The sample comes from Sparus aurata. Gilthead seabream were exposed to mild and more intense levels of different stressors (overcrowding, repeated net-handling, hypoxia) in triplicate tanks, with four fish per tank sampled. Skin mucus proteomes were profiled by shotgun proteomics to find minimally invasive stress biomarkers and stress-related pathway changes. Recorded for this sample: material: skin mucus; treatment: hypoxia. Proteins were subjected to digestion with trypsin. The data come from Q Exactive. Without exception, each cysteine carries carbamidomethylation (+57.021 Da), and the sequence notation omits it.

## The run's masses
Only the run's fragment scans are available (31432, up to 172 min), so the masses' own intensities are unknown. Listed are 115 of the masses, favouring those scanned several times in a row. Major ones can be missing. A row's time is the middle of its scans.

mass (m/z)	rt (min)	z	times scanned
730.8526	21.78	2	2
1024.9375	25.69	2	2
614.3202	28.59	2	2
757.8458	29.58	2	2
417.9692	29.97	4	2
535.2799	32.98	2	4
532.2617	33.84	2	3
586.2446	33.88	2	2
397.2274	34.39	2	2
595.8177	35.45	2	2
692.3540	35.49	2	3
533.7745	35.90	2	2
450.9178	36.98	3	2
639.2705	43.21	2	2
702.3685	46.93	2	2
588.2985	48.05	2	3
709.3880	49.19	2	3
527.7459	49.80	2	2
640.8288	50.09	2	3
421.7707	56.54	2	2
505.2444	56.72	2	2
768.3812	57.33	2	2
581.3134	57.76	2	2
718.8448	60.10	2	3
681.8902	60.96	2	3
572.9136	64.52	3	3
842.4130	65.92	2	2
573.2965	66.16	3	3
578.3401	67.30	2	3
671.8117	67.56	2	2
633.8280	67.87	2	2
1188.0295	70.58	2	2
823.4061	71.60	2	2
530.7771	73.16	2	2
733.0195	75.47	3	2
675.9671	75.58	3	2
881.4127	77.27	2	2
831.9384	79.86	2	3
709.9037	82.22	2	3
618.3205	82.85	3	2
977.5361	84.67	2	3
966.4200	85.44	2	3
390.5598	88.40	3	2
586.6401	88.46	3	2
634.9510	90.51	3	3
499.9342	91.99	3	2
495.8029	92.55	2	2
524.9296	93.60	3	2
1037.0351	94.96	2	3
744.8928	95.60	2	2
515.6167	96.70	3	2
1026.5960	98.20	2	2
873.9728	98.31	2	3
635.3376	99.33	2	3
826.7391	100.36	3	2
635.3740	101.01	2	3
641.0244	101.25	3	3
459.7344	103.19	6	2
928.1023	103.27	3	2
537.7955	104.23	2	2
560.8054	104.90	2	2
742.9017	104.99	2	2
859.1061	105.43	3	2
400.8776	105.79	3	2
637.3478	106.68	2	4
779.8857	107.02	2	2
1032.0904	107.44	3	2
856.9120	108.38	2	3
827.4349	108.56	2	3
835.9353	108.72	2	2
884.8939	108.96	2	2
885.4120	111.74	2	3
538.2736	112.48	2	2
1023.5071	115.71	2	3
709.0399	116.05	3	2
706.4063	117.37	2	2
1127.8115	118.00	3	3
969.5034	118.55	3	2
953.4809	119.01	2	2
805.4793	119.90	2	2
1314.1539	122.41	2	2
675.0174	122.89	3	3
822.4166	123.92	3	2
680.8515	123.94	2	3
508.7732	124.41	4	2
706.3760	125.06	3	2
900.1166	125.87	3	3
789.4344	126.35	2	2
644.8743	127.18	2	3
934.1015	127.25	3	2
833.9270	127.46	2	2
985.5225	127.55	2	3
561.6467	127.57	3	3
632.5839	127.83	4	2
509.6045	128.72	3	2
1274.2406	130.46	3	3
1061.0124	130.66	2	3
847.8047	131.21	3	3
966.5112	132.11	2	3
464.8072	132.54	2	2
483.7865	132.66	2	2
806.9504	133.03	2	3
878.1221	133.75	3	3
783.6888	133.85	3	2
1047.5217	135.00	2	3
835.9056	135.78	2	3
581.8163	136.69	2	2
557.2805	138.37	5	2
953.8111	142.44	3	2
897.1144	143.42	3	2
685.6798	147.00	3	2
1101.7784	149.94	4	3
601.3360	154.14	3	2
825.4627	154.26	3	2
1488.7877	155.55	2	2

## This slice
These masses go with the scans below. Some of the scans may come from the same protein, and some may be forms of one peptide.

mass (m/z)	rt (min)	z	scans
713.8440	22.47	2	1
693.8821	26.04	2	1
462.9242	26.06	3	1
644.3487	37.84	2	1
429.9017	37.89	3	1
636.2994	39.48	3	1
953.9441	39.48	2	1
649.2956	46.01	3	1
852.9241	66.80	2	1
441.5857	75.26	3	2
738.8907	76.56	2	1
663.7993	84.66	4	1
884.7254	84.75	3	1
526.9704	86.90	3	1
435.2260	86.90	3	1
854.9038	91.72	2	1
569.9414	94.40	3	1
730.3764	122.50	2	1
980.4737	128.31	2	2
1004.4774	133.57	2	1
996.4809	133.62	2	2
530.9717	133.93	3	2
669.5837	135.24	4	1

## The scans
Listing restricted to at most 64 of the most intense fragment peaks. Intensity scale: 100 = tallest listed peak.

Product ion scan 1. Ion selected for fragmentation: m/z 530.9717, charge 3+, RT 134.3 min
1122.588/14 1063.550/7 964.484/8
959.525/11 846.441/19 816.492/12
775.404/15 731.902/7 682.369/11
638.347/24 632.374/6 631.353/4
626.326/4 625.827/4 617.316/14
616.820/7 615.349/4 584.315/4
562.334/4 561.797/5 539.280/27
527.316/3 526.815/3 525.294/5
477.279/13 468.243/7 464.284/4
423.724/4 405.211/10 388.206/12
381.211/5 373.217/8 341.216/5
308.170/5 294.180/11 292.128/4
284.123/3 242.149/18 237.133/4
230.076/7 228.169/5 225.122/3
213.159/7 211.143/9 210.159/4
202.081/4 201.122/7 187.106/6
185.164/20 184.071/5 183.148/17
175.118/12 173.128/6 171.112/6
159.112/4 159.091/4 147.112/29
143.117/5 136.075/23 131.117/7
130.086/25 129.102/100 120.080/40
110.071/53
Top candidate: KVIQYLAHVASSFK, 0.99
Source protein: Myosin-9 (MYH9, A0A671YFK1)
Fragment assignments:
mz,ion
147.11,y1
294.18,y2
381.21,y3
468.24,y4
539.28,y5
638.35,y6
775.40,y7
388.21,y7 2+
846.44,y8
423.72,y8 2+
959.53,y9
1122.59,y10
561.80,y10 2+
625.83,y11 2+
682.37,y12 2+
731.90,y13 2+
228.17,b2
632.37,b5
816.49,b7
477.28,b8 2+
526.82,b9 2+
562.33,b10 2+
129.10,y1-H2O
130.09,y1-NH3
616.82,y11-H2O 2+
617.32,y11-NH3 2+
210.16,b2-H2O
211.14,b2-NH3
615.35,b5-NH3
525.29,parent-NH3 3+
143.12,VA-CO internal
171.11,VA internal
185.16,VI-CO internal
213.16,VI internal
237.13,HV internal
242.15,IQ internal
292.13,QY internal
308.17,AHV internal
341.22,VIQ internal
405.21,IQY internal
110.07,immonium H
120.08,immonium F
136.08,immonium Y
527.32,b9 2+ M+1
626.33,y11 2+ M+1

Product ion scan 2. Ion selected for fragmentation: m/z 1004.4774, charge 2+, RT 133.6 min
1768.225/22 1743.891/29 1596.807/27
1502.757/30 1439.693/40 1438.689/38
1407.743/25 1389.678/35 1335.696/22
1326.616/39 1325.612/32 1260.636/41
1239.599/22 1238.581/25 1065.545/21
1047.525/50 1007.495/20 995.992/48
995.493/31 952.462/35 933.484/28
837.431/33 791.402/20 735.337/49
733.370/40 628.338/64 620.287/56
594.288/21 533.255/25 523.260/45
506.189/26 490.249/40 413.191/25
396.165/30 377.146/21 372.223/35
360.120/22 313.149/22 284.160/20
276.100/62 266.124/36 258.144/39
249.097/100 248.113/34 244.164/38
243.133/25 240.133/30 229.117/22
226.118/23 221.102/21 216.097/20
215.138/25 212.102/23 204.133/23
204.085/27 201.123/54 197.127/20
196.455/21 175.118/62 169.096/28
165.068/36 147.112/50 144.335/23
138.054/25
Top candidate: M(ox)QTELENVNSLLSEAEGK, 0.99
Source protein: Myosin-9 (MYH9, A0A671YFK1)
Fragment assignments:
mz,ion
147.11,y1
204.13,y2
533.26,y5
620.29,y6
733.37,y7
933.48,y9
1047.53,y10
1260.64,y12
1389.68,y13
1502.76,y14
276.10,b2
377.15,b3
506.19,b4
212.10,b2-CH4SO
313.15,b3-CH4SO
360.12,b3-NH3

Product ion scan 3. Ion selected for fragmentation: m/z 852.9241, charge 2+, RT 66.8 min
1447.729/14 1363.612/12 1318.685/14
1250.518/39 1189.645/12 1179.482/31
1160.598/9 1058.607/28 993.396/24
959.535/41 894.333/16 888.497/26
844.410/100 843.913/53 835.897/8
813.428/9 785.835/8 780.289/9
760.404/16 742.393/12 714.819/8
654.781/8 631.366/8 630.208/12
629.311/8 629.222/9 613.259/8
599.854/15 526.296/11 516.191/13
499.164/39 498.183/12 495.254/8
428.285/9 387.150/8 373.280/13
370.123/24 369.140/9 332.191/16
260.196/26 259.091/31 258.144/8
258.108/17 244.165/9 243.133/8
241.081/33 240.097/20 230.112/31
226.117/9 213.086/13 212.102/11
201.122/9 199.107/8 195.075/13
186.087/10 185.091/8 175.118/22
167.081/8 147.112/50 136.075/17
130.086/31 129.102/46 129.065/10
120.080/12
Top candidate: QEEEMVAKEEELIK, 0.99
Source protein: Myosin-9 (MYH9, A0A671YFK1)
Fragment assignments:
mz,ion
147.11,y1
260.20,y2
373.28,y3
631.37,y5
760.40,y6
888.50,y7
959.54,y8
1058.61,y9
1189.65,y10
1318.69,y11
1447.73,y12
258.11,b2
387.15,b3
516.19,b4
129.10,y1-H2O
130.09,y1-NH3
742.39,y6-H2O
240.10,b2-H2O
241.08,b2-NH3
369.14,b3-H2O
370.12,b3-NH3
498.18,b4-H2O
499.16,b4-NH3
629.22,b5-H2O
630.21,b5-NH3
230.11,a2
843.91,parent-H2O 2+
844.41,parent-NH3 2+
243.13,EL internal
258.14,KE internal
259.09,EE internal
Likely interfering peptide: GQGTIAWVNCGDSEGR (2+), giving y1 175.12, b2 186.09, y7 780.29, y8 894.33, y9 993.40, y10 1179.48, y11 1250.52

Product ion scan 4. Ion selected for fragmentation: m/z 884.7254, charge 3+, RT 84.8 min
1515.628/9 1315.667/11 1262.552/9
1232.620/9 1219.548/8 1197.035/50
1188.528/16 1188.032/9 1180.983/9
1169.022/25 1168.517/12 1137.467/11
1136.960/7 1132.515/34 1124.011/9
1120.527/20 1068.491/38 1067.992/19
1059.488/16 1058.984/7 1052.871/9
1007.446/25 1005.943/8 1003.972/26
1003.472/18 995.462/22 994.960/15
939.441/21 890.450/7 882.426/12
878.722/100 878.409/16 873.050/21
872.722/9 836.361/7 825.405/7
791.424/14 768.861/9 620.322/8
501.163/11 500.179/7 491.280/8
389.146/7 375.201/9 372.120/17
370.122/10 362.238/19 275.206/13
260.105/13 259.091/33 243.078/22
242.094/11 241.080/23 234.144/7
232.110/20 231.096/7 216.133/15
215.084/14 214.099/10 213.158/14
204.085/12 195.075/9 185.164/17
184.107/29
Top candidate: QMEEEQNNLREMLEEEEESKK, 0.90
Source protein: Myosin-9 (MYH9, A0A671YFK1)
Fragment assignments:
mz,ion
275.21,y2
362.24,y3
491.28,y4
620.32,y5
878.41,y7
1007.45,y8
1120.53,y9
768.86,y12 2+
825.41,y13 2+
882.43,y14 2+
939.44,y15 2+
1003.47,y16 2+
1067.99,y17 2+
1132.52,y18 2+
1197.04,y19 2+
1262.55,y20 2+
260.11,b2
389.15,b3
994.96,y16-NH3 2+
1058.98,y17-H2O 2+
1059.49,y17-NH3 2+
1124.01,y18-NH3 2+
1188.03,y19-H2O 2+
1188.53,y19-NH3 2+
242.09,b2-H2O
243.08,b2-NH3
372.12,b3-NH3
500.18,b4-H2O
501.16,b4-NH3
1515.63,b12-NH3
1136.96,b18-H2O 2+
1137.47,b18-NH3 2+
1180.98,b19-NH3 2+
232.11,a2
878.72,parent-H2O 3+
216.13,SK internal
231.10,EE-CO internal
241.08,EE-H2O internal
259.09,EE internal
995.46,y16-NH3 2+ M+1
1003.97,y16 2+ M+1
1068.49,y17 2+ M+1

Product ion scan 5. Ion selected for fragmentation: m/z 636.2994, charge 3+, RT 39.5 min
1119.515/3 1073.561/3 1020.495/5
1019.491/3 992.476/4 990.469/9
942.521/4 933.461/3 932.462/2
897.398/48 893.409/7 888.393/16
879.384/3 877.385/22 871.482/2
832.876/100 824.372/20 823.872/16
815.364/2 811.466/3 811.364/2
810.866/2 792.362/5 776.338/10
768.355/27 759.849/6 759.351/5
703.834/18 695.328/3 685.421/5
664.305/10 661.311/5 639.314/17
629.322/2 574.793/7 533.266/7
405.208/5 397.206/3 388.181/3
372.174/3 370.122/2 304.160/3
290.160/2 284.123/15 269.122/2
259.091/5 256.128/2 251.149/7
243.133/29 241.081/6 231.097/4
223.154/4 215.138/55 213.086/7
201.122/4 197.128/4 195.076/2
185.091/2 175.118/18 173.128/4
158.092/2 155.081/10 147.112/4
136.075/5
Top candidate: LEEEEERVTQMQTER, 0.99
Source protein: Myosin-9 (MYH9, A0A671YFK1)
Fragment assignments:
mz,ion
175.12,y1
304.16,y2
405.21,y3
533.27,y4
664.31,y5
792.36,y6
893.41,y7
992.48,y8
574.79,y9 2+
639.31,y10 2+
703.83,y11 2+
768.36,y12 2+
832.88,y13 2+
897.40,y14 2+
243.13,b2
372.17,b3
158.09,y1-NH3
388.18,y3-NH3
759.35,y12-H2O 2+
759.85,y12-NH3 2+
823.87,y13-H2O 2+
888.39,y14-H2O 2+
215.14,a2
173.13,VT-CO internal
201.12,VT internal
213.09,TE-H2O internal
231.10,TE internal
241.08,EE-H2O internal
259.09,EE internal
824.37,y13-H2O 2+ M+1

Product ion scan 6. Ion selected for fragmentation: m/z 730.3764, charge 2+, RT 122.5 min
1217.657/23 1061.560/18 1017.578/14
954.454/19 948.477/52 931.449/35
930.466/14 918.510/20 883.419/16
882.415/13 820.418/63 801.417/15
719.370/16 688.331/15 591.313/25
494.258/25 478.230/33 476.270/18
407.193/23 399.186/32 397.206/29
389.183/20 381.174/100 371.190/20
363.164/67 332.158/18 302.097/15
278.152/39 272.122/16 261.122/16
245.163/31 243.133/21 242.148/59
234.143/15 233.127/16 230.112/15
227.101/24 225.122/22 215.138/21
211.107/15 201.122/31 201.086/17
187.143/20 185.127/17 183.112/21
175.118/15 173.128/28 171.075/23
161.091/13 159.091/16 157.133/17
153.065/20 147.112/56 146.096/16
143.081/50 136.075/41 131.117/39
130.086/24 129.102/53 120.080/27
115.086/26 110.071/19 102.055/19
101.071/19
Top candidate: (pyro)-QVSTLQTQLAEMK, 0.99
Source protein: Myosin-9 (MYH9, A0A671YFK1)
Fragment assignments:
mz,ion
147.11,y1
278.15,y2
407.19,y3
478.23,y4
591.31,y5
719.37,y6
820.42,y7
948.48,y8
1061.56,y9
211.11,b2
399.19,b4
129.10,y1-H2O
130.09,y1-NH3
261.12,y2-NH3
389.18,y3-H2O
930.47,y8-H2O
931.45,y8-NH3
381.17,b4-H2O
494.26,b5-H2O
183.11,a2
371.19,a4
101.07,immonium Q
102.06,immonium E

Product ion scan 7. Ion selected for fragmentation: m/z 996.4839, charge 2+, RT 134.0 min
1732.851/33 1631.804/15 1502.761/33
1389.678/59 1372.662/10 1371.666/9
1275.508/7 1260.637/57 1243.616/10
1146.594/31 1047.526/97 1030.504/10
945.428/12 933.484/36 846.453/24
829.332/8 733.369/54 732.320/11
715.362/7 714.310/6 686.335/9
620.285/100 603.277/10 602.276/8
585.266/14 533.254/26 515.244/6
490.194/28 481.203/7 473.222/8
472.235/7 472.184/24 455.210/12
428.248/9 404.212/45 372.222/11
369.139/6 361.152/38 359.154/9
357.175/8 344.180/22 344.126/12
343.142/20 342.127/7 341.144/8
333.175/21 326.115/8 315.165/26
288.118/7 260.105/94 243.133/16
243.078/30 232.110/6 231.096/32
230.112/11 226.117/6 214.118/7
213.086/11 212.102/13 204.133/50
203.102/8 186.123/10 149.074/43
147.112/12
Against scan 2, this peptide measures about 15.99 Da lighter. Shared peaks include scan 2's y5, y6, y7, y9, y10, y12, y13 and y14. Shifted by that mass: scan 2's b2 to 260.11, b3 to 361.15, b4 to 490.19.
Top candidate: MQTELENVNSLLSEAEGK, 0.99
Source protein: Myosin-9 (MYH9, A0A671YFK1)
Fragment assignments:
mz,ion
147.11,y1
204.13,y2
333.18,y3
404.21,y4
533.25,y5
620.29,y6
733.37,y7
846.45,y8
933.48,y9
1047.53,y10
1146.59,y11
1260.64,y12
1389.68,y13
1502.76,y14
1631.80,y15
1732.85,y16
260.11,b2
361.15,b3
490.19,b4
603.28,b5
732.32,b6
945.43,b8
1372.66,b12
186.12,y2-H2O
315.17,y3-H2O
515.24,y5-H2O
602.28,y6-H2O
715.36,y7-H2O
1030.50,y10-NH3
1243.62,y12-NH3
1371.67,y13-H2O
686.34,y13-H2O 2+
243.08,b2-NH3
343.14,b3-H2O
344.13,b3-NH3
472.18,b4-H2O
585.27,b5-H2O
714.31,b6-H2O
829.33,b7-NH3
232.11,a2
203.10,TE-CO internal
212.10,QT-H2O internal
213.09,TE-H2O internal
214.12,NV internal
230.11,QT internal
231.10,TE internal
243.13,EL internal
288.12,SEA internal
341.14,QTE-H2O internal
344.18,TEL internal
357.18,LEN internal
359.15,QTE internal
428.25,NSLL internal
472.24,QTEL internal
473.22,TELE internal

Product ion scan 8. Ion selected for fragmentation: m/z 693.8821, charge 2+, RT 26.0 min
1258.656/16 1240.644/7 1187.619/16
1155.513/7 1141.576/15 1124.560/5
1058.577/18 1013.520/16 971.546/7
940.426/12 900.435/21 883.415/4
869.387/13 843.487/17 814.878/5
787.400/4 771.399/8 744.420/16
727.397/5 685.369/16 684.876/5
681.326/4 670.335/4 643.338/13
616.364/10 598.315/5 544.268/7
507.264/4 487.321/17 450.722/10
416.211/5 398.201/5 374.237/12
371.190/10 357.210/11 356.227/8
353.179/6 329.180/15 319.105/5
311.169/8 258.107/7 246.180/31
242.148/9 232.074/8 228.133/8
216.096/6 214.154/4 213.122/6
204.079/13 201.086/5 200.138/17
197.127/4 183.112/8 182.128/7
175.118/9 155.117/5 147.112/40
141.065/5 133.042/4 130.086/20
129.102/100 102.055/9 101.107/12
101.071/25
Top candidate: KAESQVQELQVK, 0.99
Source protein: Myosin-9 (MYH9, A0A671YFK1)
Fragment assignments:
mz,ion
147.11,y1
246.18,y2
374.24,y3
487.32,y4
616.36,y5
744.42,y6
843.49,y7
971.55,y8
1058.58,y9
1187.62,y10
1258.66,y11
200.14,b2
329.18,b3
416.21,b4
544.27,b5
643.34,b6
771.40,b7
900.44,b8
450.72,b8 2+
1013.52,b9
507.26,b9 2+
1141.58,b10
1240.64,b11
129.10,y1-H2O
130.09,y1-NH3
356.23,y3-H2O
357.21,y3-NH3
727.40,y6-NH3
182.13,b2-H2O
183.11,b2-NH3
311.17,b3-H2O
398.20,b4-H2O
883.42,b8-NH3
1124.56,b10-NH3
101.11,a1
684.88,parent-H2O 2+
685.37,parent-NH3 2+
201.09,AE internal
214.15,LQ-CO internal
216.10,SQ internal
228.13,QV internal
242.15,LQ internal
258.11,QE internal
353.18,QEL-H2O internal
371.19,QEL internal
101.07,immonium Q
102.06,immonium E
Likely interfering peptide: CASQAGMNAYGTR (2+), giving y1 175.12, b2 232.07, b3 319.11, y6 681.33, y8 869.39, y9 940.43, y11 1155.51

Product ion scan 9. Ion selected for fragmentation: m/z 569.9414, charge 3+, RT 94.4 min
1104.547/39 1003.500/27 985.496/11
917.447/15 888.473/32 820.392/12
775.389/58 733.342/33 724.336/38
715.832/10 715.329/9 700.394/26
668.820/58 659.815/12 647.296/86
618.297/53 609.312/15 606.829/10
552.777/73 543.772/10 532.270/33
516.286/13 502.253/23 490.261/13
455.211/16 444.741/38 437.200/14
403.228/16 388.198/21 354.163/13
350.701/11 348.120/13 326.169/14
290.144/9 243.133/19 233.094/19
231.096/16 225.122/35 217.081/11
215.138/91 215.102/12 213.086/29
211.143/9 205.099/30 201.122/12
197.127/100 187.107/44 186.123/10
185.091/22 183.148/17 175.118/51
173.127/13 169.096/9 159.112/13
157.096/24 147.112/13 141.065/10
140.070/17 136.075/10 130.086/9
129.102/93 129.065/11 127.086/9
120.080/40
Top candidate: ELETMTDLKDELDR, 0.99
Source protein: Myosin-9 (MYH9, A0A671YFK1)
Fragment assignments:
mz,ion
175.12,y1
290.14,y2
403.23,y3
532.27,y4
647.30,y5
775.39,y6
388.20,y6 2+
888.47,y7
444.74,y7 2+
1003.50,y8
502.25,y8 2+
1104.55,y9
552.78,y9 2+
618.30,y10 2+
668.82,y11 2+
733.34,y12 2+
243.13,b2
985.50,y8-H2O
543.77,y9-H2O 2+
659.82,y11-H2O 2+
724.34,y12-H2O 2+
225.12,b2-H2O
354.16,b3-H2O
455.21,b4-H2O
215.14,a2
205.10,TM-CO internal
213.09,ET-H2O internal
217.08,TD internal
231.10,ET internal
233.09,TM internal
348.12,MTD internal

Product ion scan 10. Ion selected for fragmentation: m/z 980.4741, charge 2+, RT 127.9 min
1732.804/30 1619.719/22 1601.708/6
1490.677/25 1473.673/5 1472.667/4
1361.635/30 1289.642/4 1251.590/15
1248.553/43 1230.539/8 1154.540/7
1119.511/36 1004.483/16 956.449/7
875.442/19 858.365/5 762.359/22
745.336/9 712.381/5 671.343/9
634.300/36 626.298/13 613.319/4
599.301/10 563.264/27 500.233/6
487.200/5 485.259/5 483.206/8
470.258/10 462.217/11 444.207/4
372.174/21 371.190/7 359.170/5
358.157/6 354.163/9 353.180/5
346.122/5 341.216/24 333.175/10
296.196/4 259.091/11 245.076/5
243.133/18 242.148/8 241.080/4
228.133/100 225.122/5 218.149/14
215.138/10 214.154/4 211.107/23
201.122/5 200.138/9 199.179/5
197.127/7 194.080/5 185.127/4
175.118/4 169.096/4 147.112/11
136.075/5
Top candidate: VQLEELEDELQATEDAK, 0.99
Source protein: Myosin-9 (MYH9, A0A671YFK1)
Fragment assignments:
mz,ion
147.11,y1
218.15,y2
333.18,y3
462.22,y4
563.26,y5
634.30,y6
762.36,y7
875.44,y8
1004.48,y9
1119.51,y10
1248.55,y11
1361.64,y12
1490.68,y13
1619.72,y14
1732.80,y15
228.13,b2
341.22,b3
470.26,b4
599.30,b5
712.38,b6
956.45,b8
201.12,y2-NH3
444.21,y4-H2O
745.34,y7-NH3
1230.54,y11-H2O
1472.67,y13-H2O
1601.71,y14-H2O
211.11,b2-NH3
200.14,a2
214.15,QL-CO internal
215.14,LE-CO internal
225.12,LE-H2O internal
241.08,EE-H2O internal
242.15,QL internal
243.13,LE internal
245.08,ED internal
259.09,EE internal
346.12,TED internal
353.18,QLE-H2O internal
354.16,LEE-H2O internal
358.16,LED internal
371.19,QLE internal
372.17,LEE internal
485.26,LEEL internal
487.20,ELED internal
500.23,QLEE internal
1473.67,y13-H2O M+1

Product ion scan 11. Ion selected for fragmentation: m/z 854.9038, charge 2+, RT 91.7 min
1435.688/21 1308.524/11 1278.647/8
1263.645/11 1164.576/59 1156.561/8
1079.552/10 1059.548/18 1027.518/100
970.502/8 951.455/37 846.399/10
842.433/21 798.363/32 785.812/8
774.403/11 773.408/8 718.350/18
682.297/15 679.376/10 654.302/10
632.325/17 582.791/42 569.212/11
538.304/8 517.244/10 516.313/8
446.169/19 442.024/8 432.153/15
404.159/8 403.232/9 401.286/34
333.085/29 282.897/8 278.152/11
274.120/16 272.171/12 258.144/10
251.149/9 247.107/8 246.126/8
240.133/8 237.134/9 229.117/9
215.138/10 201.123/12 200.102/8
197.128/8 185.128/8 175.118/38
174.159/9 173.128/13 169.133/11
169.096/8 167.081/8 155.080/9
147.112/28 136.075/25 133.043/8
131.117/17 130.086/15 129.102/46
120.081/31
Top candidate: ICGDVHGQYYDLLR, 0.90
Source protein: Serine/threonine-protein phosphatase (ppp1caa, A0A671Y8N4)
Fragment assignments:
mz,ion
175.12,y1
401.29,y3
516.31,y4
679.38,y5
842.43,y6
970.50,y7
1027.52,y8
1164.58,y9
582.79,y9 2+
1263.65,y10
632.33,y10 2+
1435.69,y12
718.35,y12 2+
798.36,y13 2+
274.12,b2
446.17,b4
682.30,b6
1308.52,b11
246.13,a2
654.30,a6
846.40,parent-NH3 2+
201.12,DL-CO internal
229.12,DL internal
237.13,VH internal
333.09,CGD internal
432.15,CGDV internal
133.04,immonium C(cam)
136.08,immonium Y

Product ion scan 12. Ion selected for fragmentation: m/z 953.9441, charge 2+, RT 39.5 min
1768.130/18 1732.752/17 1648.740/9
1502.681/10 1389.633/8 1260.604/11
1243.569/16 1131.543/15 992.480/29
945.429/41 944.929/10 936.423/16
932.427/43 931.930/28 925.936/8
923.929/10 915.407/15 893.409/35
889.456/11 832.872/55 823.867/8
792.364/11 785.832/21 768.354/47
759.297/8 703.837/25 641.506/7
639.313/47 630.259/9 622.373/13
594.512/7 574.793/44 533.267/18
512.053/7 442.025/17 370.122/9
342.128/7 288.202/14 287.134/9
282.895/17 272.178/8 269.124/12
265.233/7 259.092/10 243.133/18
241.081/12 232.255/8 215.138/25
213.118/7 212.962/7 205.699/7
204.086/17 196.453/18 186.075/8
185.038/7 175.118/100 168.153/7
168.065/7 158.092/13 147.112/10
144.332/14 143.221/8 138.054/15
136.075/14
The same neutral mass as scan 5, in a different charge state and at about the same time. The peaks in common include scan 5's y6, y7, y8, y9 2+, y10 2+, y11 2+, y12 2+ and y13 2+.
Top candidate: LEEEEERVTQMQTER, 0.99
Source protein: Myosin-9 (MYH9, A0A671YFK1)
Fragment assignments:
mz,ion
175.12,y1
533.27,y4
792.36,y6
893.41,y7
992.48,y8
574.79,y9 2+
639.31,y10 2+
703.84,y11 2+
768.35,y12 2+
832.87,y13 2+
243.13,b2
630.26,b5
759.30,b6
915.41,b7
1243.57,b10
1502.68,b12
1732.75,b14
158.09,y1-NH3
287.13,y2-NH3
1131.54,y9-NH3
1260.60,y10-NH3
1389.63,y11-NH3
823.87,y13-H2O 2+
215.14,a2
944.93,parent-H2O 2+
945.43,parent-NH3 2+
241.08,EE-H2O internal
259.09,EE internal

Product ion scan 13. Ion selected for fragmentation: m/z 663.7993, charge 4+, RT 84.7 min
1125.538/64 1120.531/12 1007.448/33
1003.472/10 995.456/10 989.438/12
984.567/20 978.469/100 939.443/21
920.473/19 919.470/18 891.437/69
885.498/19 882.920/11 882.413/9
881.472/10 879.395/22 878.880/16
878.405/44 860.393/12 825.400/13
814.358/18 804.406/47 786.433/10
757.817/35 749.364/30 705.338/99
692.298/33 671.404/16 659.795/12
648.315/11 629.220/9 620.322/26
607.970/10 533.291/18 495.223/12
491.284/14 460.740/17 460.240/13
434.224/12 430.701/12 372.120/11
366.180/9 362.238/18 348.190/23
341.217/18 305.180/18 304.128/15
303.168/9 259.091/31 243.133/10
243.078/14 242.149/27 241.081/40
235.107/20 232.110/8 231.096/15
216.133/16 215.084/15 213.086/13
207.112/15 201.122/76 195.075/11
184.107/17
The same neutral mass as scan 4, at another charge and at about the same time. Shared peaks include scan 4's y4, y5, y7, y8, y9, y13 2+, y15 2+ and y16 2+.
Top candidate: QMEEEQNNLREMLEEEEESKK, 0.99
Source protein: Myosin-9 (MYH9, A0A671YFK1)
Fragment assignments:
mz,ion
362.24,y3
491.28,y4
620.32,y5
749.36,y6
878.41,y7
1007.45,y8
1120.53,y9
825.40,y13 2+
939.44,y15 2+
1003.47,y16 2+
366.18,y6-H2O 2+
860.39,y7-H2O
430.70,y7-H2O 2+
989.44,y8-H2O
495.22,y8-H2O 2+
243.08,b2-NH3
372.12,b3-NH3
629.22,b5-H2O
692.30,b11-H2O 2+
757.82,b12-H2O 2+
814.36,b13-H2O 2+
878.88,b14-H2O 2+
232.11,a2
Likely interfering peptide: SLFSSVGDVESAK (2+), giving b2 201.12, y3 305.18, b3 348.19, y4 434.22, y5 533.29, y6 648.32, y7 705.34, y8 804.41, y9 891.44, y10 978.47, y11 1125.54

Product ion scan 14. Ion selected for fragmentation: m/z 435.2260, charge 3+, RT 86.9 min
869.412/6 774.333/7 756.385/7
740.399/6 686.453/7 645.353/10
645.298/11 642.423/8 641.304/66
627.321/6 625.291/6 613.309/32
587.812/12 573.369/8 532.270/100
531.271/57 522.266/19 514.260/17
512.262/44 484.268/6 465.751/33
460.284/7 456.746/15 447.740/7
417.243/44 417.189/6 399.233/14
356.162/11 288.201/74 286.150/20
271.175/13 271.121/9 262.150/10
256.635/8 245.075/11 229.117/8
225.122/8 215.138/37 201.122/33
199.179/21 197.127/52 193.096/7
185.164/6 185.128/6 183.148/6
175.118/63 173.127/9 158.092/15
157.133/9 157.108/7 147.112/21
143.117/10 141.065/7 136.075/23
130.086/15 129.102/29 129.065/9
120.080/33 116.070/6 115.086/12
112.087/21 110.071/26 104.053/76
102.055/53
Top candidate: ELMRELDELR, 0.99
Source protein: Myosin-9 (MYH9, A0A671YFK1)
Fragment assignments:
mz,ion
175.12,y1
288.20,y2
417.24,y3
532.27,y4
645.35,y5
465.75,y7 2+
531.27,y8 2+
587.81,y9 2+
157.11,y1-H2O
158.09,y1-NH3
271.18,y2-NH3
399.23,y3-H2O
514.26,y4-H2O
756.39,y6-H2O
456.75,y7-H2O 2+
522.27,y8-H2O 2+
225.12,b2-H2O
356.16,b3-H2O
512.26,b4-H2O
256.64,b4-H2O 2+
641.30,b5-H2O
869.41,b7-H2O
102.06,a1
215.14,a2
201.12,LD-CO internal
229.12,LD internal
245.08,DE internal
286.15,RE internal
417.19,MRE internal
104.05,immonium M
112.09,immonium R-NH3

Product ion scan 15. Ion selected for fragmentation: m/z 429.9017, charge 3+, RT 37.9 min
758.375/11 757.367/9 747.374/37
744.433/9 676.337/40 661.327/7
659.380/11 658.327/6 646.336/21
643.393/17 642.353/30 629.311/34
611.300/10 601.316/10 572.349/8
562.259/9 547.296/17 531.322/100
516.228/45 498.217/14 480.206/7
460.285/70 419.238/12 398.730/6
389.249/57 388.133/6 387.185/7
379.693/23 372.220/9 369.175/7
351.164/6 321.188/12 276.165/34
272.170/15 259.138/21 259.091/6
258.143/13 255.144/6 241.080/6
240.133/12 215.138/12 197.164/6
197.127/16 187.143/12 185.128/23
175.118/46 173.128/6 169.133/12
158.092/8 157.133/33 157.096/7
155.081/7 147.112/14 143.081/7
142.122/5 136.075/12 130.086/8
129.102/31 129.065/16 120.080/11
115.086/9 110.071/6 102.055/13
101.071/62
Top candidate: KEEELQAALTR, 0.99
Source protein: Myosin-9 (MYH9, A0A671YFK1)
Fragment assignments:
mz,ion
175.12,y1
276.17,y2
389.25,y3
460.29,y4
531.32,y5
659.38,y6
258.14,b2
387.19,b3
516.23,b4
629.31,b5
757.37,b6
158.09,y1-NH3
259.14,y2-NH3
372.22,y3-NH3
642.35,y6-NH3
321.19,y6-H2O 2+
240.13,b2-H2O
369.18,b3-H2O
498.22,b4-H2O
611.30,b5-H2O
601.32,a5
115.09,AA-CO internal
143.08,AA internal
187.14,LT-CO internal
197.13,LT-H2O internal
215.14,LT internal
241.08,EE-H2O internal
259.09,EE internal
388.13,EEE internal
101.07,immonium Q
102.06,immonium E
Likely interfering peptide: LAEQFPR (2+), giving b2 185.13, y2 272.17, y3 419.24, y4 547.30, y5 676.34, y6 747.37

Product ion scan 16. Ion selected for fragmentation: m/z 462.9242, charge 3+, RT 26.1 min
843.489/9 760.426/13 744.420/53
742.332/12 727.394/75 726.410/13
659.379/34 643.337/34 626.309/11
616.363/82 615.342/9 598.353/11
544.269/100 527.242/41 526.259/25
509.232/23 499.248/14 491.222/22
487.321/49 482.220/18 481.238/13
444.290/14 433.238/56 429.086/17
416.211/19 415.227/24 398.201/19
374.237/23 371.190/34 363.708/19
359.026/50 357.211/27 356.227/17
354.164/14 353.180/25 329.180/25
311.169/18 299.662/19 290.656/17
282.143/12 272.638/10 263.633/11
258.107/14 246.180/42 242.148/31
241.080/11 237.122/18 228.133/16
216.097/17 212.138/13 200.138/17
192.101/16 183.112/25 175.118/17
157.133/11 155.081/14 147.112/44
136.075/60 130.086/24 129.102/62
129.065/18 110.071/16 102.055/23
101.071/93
The same neutral mass as scan 8, in a different charge state and at about the same time. Shared peaks include scan 8's b6, y1, y2, y3, y4, y5, y6 and y7.
Top candidate: KAESQVQELQVK, 0.99
Source protein: Myosin-9 (MYH9, A0A671YFK1)
Fragment assignments:
mz,ion
147.11,y1
246.18,y2
374.24,y3
487.32,y4
616.36,y5
744.42,y6
843.49,y7
200.14,b2
329.18,b3
416.21,b4
544.27,b5
272.64,b5 2+
643.34,b6
129.10,y1-H2O
130.09,y1-NH3
356.23,y3-H2O
357.21,y3-NH3
598.35,y5-H2O
726.41,y6-H2O
727.39,y6-NH3
363.71,y6-H2O 2+
183.11,b2-NH3
311.17,b3-H2O
398.20,b4-H2O
526.26,b5-H2O
527.24,b5-NH3
263.63,b5-H2O 2+
626.31,b6-NH3
615.34,a6
216.10,SQ internal
228.13,QV internal
242.15,LQ internal
258.11,QE internal
353.18,QEL-H2O internal
371.19,QEL internal
499.25,QELQ internal
101.07,immonium Q
102.06,immonium E

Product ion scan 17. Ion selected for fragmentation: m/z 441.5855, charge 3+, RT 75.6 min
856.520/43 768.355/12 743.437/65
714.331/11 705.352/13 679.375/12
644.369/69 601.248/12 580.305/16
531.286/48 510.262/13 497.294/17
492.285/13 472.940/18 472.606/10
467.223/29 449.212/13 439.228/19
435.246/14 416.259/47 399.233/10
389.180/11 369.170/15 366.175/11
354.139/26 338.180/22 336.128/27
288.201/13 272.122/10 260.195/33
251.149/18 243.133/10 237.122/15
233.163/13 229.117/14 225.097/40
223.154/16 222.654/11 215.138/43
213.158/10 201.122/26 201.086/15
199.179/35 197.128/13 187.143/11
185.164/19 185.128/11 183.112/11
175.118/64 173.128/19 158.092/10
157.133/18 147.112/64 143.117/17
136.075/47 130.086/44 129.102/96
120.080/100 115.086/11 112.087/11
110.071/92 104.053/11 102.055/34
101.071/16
Top candidate: LESHLVLDQLR, 0.99
Source protein: Myosin-9 (MYH9, A0A671YFK1)
Fragment assignments:
mz,ion
175.12,y1
288.20,y2
416.26,y3
531.29,y4
644.37,y5
743.44,y6
856.52,y7
497.29,y8 2+
243.13,b2
467.22,b4
580.31,b5
679.38,b6
158.09,y1-NH3
399.23,y3-NH3
449.21,b4-H2O
215.14,a2
439.23,a4
336.13,ESH-H2O internal
338.18,SHL internal
354.14,ESH internal
101.07,immonium Q
102.06,immonium E
110.07,immonium H
112.09,immonium R-NH3

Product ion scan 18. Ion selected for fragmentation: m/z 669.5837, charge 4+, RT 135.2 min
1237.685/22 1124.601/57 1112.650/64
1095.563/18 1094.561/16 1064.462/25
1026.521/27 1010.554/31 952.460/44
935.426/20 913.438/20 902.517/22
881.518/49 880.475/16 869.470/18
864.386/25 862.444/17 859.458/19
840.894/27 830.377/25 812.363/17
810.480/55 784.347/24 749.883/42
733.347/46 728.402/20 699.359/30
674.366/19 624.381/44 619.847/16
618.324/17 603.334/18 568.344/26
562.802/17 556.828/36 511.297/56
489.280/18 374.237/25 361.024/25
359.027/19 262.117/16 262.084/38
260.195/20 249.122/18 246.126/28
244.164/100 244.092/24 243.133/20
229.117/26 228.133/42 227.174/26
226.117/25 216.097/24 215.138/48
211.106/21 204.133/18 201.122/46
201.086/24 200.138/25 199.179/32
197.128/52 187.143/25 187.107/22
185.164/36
Top candidate: FNKVEDMAELTCLNEASVLHNLK, 0.99
Source protein: Myosin-9 (MYH9, A0A671YFK1)
Fragment assignments:
mz,ion
260.20,y2
374.24,y3
511.30,y4
624.38,y5
810.48,y7
881.52,y8
1010.55,y9
1124.60,y10
562.80,y10 2+
1237.69,y11
699.36,y12 2+
749.88,y13 2+
262.12,b2
489.28,b4
618.32,b5
733.35,b6
864.39,b7
935.43,b8
1064.46,b9

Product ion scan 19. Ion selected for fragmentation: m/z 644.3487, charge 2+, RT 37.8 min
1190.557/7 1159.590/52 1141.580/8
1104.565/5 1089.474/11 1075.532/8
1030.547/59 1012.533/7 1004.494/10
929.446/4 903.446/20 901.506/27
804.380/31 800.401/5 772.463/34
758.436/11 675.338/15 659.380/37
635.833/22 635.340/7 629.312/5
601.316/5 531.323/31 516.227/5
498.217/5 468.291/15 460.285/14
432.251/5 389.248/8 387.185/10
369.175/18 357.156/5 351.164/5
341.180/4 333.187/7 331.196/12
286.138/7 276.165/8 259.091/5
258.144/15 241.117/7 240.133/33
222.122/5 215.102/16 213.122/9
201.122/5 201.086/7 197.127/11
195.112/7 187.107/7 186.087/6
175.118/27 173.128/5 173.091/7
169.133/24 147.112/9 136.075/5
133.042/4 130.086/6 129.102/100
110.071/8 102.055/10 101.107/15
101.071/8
Same neutral mass as scan 15, in a different charge state and at about the same time. The peaks in common include scan 15's b4, b5, y1, y2, y3, y4, y5 and y6.
Top candidate: KEEELQAALTR, 0.99
Source protein: Myosin-9 (MYH9, A0A671YFK1)
Fragment assignments:
mz,ion
175.12,y1
276.17,y2
389.25,y3
460.29,y4
531.32,y5
659.38,y6
772.46,y7
901.51,y8
1030.55,y9
1159.59,y10
258.14,b2
387.19,b3
516.23,b4
629.31,b5
1012.53,b9
1141.58,y10-H2O
240.13,b2-H2O
241.12,b2-NH3
369.18,b3-H2O
498.22,b4-H2O
101.11,a1
601.32,a5
635.34,parent-H2O 2+
635.83,parent-NH3 2+
259.09,EE internal
101.07,immonium Q
102.06,immonium E
Likely interfering peptide: VDATVENEVASR (2+), giving b2 215.10, b3 286.14, y3 333.19, y4 432.25, y6 675.34, y7 804.38, y8 903.45, y9 1004.49, y10 1075.53, y11 1190.56

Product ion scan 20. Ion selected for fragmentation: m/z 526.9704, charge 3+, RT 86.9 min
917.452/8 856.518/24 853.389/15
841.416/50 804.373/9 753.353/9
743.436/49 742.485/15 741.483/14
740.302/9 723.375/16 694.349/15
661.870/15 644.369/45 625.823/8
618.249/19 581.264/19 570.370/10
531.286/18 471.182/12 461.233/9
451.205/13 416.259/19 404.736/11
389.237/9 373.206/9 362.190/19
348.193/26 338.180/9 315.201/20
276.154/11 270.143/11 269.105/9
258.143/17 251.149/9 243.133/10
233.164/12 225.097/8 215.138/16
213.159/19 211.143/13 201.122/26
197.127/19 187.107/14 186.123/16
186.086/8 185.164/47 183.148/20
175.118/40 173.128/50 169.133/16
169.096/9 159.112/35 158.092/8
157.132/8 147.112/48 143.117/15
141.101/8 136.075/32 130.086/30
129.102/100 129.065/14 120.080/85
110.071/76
Against scan 17, this peptide measures about 256.15 Da heavier. Shared peaks include that scan's y1, y3, y4, y5, y6 and y7. Shifted by that mass: scan 17's b4 to 723.38 (b7 here).
Top candidate: AGKLESHLVLDQLR, 0.99
Source protein: Myosin-9 (MYH9, A0A671YFK1)
Fragment assignments:
mz,ion
175.12,y1
416.26,y3
531.29,y4
644.37,y5
743.44,y6
856.52,y7
661.87,y11 2+
129.07,b2
723.38,b7
362.19,b7 2+
158.09,y1-NH3
120.08,b3-H2O 2+
338.18,SHL internal
110.07,immonium H

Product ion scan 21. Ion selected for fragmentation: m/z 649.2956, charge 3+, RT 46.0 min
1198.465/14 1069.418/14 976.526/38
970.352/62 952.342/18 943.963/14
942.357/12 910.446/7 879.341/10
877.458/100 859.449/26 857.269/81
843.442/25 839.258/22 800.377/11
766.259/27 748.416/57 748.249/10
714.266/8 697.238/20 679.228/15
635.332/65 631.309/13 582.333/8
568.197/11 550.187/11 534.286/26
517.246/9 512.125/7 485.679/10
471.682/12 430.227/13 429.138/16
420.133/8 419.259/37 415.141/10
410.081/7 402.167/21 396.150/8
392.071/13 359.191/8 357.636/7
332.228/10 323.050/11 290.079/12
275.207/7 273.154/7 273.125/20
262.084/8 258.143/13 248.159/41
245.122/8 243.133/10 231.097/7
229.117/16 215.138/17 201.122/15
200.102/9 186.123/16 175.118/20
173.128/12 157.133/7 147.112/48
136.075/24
Top candidate: EEHGDECLVELTDSGKK, 0.99
Source protein: Myosin-9 (MYH9, A0A671YFK1)
Fragment assignments:
mz,ion
147.11,y1
275.21,y2
332.23,y3
419.26,y4
534.29,y5
635.33,y6
748.42,y7
877.46,y8
976.53,y9
396.15,b3
568.20,b5
697.24,b6
857.27,b7
429.14,b7 2+
970.35,b8
485.68,b8 2+
1069.42,b9
1198.47,b10
859.45,y8-H2O
430.23,y8-H2O 2+
550.19,b5-H2O
679.23,b6-H2O
839.26,b7-H2O
420.13,b7-H2O 2+
952.34,b8-H2O
231.10,a2
942.36,a8
186.12,GK internal
201.12,VE-CO internal
215.14,LT internal
229.12,VE internal
243.13,EL internal
262.08,EC-CO internal
273.15,SGK internal
290.08,EC internal

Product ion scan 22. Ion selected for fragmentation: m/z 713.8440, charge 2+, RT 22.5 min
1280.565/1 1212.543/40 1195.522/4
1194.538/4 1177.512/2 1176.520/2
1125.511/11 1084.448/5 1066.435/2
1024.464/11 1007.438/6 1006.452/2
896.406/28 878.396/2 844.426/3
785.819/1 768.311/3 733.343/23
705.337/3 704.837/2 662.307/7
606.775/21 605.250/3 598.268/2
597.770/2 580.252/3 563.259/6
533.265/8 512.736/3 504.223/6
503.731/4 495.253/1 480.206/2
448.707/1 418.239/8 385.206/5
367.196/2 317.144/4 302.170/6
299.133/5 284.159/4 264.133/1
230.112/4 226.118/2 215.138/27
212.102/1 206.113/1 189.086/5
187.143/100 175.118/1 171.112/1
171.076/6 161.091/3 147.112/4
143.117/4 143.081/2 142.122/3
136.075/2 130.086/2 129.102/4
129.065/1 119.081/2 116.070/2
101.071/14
Top candidate: TISTQYAEDRDK, 0.99
Source protein: Myosin-9 (MYH9, A0A671YFK1)
Fragment assignments:
mz,ion
147.11,y1
418.24,y3
533.27,y4
662.31,y5
733.34,y6
896.41,y7
448.71,y7 2+
1024.46,y8
512.74,y8 2+
1125.51,y9
563.26,y9 2+
1212.54,y10
606.78,y10 2+
215.14,b2
302.17,b3
1280.57,b11
129.10,y1-H2O
130.09,y1-NH3
878.40,y7-H2O
1006.45,y8-H2O
1007.44,y8-NH3
503.73,y8-H2O 2+
504.22,y8-NH3 2+
1194.54,y10-H2O
1195.52,y10-NH3
597.77,y10-H2O 2+
598.27,y10-NH3 2+
284.16,b3-H2O
385.21,b4-H2O
187.14,a2
704.84,parent-H2O 2+
161.09,ST-CO internal
171.08,ST-H2O internal
189.09,ST internal
212.10,TQ-H2O internal
230.11,TQ internal
299.13,STQ-H2O internal
317.14,STQ internal
480.21,STQY internal
101.07,immonium Q
136.08,immonium Y
705.34,parent-H2O 2+ M+1

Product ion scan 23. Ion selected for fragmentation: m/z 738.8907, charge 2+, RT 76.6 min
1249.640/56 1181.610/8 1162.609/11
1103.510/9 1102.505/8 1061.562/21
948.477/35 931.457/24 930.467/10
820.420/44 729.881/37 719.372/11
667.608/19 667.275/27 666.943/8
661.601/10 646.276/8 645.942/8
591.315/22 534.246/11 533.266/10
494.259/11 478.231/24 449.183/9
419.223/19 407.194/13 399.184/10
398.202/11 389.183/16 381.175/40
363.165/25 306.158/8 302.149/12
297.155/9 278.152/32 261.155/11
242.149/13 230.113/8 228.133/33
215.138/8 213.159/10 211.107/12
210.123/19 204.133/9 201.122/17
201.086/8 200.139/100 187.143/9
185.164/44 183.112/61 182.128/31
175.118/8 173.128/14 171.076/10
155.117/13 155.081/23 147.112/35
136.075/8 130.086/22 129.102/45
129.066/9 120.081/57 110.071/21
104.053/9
Relative to scan 6, the neutral mass is about 17.03 Da heavier. Recurring here: that scan's y2, y3, y4, y5, y6, y7, y8 and y9. Moved by the same mass: that scan's b2 to 228.13.
Top candidate: QVSTLQTQLAEMK, 0.99
Source protein: Myosin-9 (MYH9, A0A671YFK1)
Fragment assignments:
mz,ion
147.11,y1
278.15,y2
407.19,y3
478.23,y4
591.32,y5
719.37,y6
820.42,y7
948.48,y8
1061.56,y9
1162.61,y10
1249.64,y11
228.13,b2
129.10,y1-H2O
130.09,y1-NH3
389.18,y3-H2O
930.47,y8-H2O
931.46,y8-NH3
210.12,b2-H2O
211.11,b2-NH3
297.16,b3-H2O
398.20,b4-H2O
399.18,b4-NH3
1181.61,b11-H2O
200.14,a2
729.88,parent-H2O 2+
187.14,TL-CO internal
201.09,AE internal
215.14,TL internal
230.11,QT internal
242.15,LQ internal
104.05,immonium M

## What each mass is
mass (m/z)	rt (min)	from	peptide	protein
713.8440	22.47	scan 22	TISTQYAEDRDK	MYH9
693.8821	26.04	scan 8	KAESQVQELQVK	MYH9
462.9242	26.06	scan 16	KAESQVQELQVK	MYH9
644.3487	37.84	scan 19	KEEELQAALTR	MYH9
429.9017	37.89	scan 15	KEEELQAALTR	MYH9
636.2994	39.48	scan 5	LEEEEERVTQMQTER	MYH9
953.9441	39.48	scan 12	LEEEEERVTQMQTER	MYH9
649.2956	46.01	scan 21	EEHGDECLVELTDSGKK	MYH9
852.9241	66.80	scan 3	QEEEMVAKEEELIK	MYH9
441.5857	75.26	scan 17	LESHLVLDQLR	MYH9
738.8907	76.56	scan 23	QVSTLQTQLAEMK	MYH9
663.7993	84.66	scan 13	QMEEEQNNLREMLEEEEESKK	MYH9
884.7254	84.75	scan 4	QMEEEQNNLREMLEEEEESKK	MYH9
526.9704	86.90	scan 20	AGKLESHLVLDQLR	MYH9
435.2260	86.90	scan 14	ELMRELDELR	MYH9
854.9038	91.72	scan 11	ICGDVHGQYYDLLR	ppp1caa
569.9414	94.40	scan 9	ELETMTDLKDELDR	MYH9
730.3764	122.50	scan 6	(pyro)-QVSTLQTQLAEMK	MYH9
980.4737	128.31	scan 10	VQLEELEDELQATEDAK	MYH9
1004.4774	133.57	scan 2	M(ox)QTELENVNSLLSEAEGK	MYH9
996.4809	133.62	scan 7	MQTELENVNSLLSEAEGK	MYH9
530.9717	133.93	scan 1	KVIQYLAHVASSFK	MYH9
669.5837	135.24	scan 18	FNKVEDMAELTCLNEASVLHNLK	MYH9

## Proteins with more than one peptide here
- Scans 1, 2, 3, 4, 5, 6, 7, 8, 9, 10, 12, 13, 14, 15, 16, 17, 18, 19, 20, 21, 22 and 23: 16 peptides of Myosin-9 (MYH9, A0A671YFK1). These scans cover residues 46-62, 78-100, 184-197, 684-697, 847-860, 928-942, 1085-1095, 1253-1264, 1282-1299, 1337-1357, 1362-1374, 1459-1470, 1488-1501, 1543-1559 and 1653-1662 of its 1960 residues.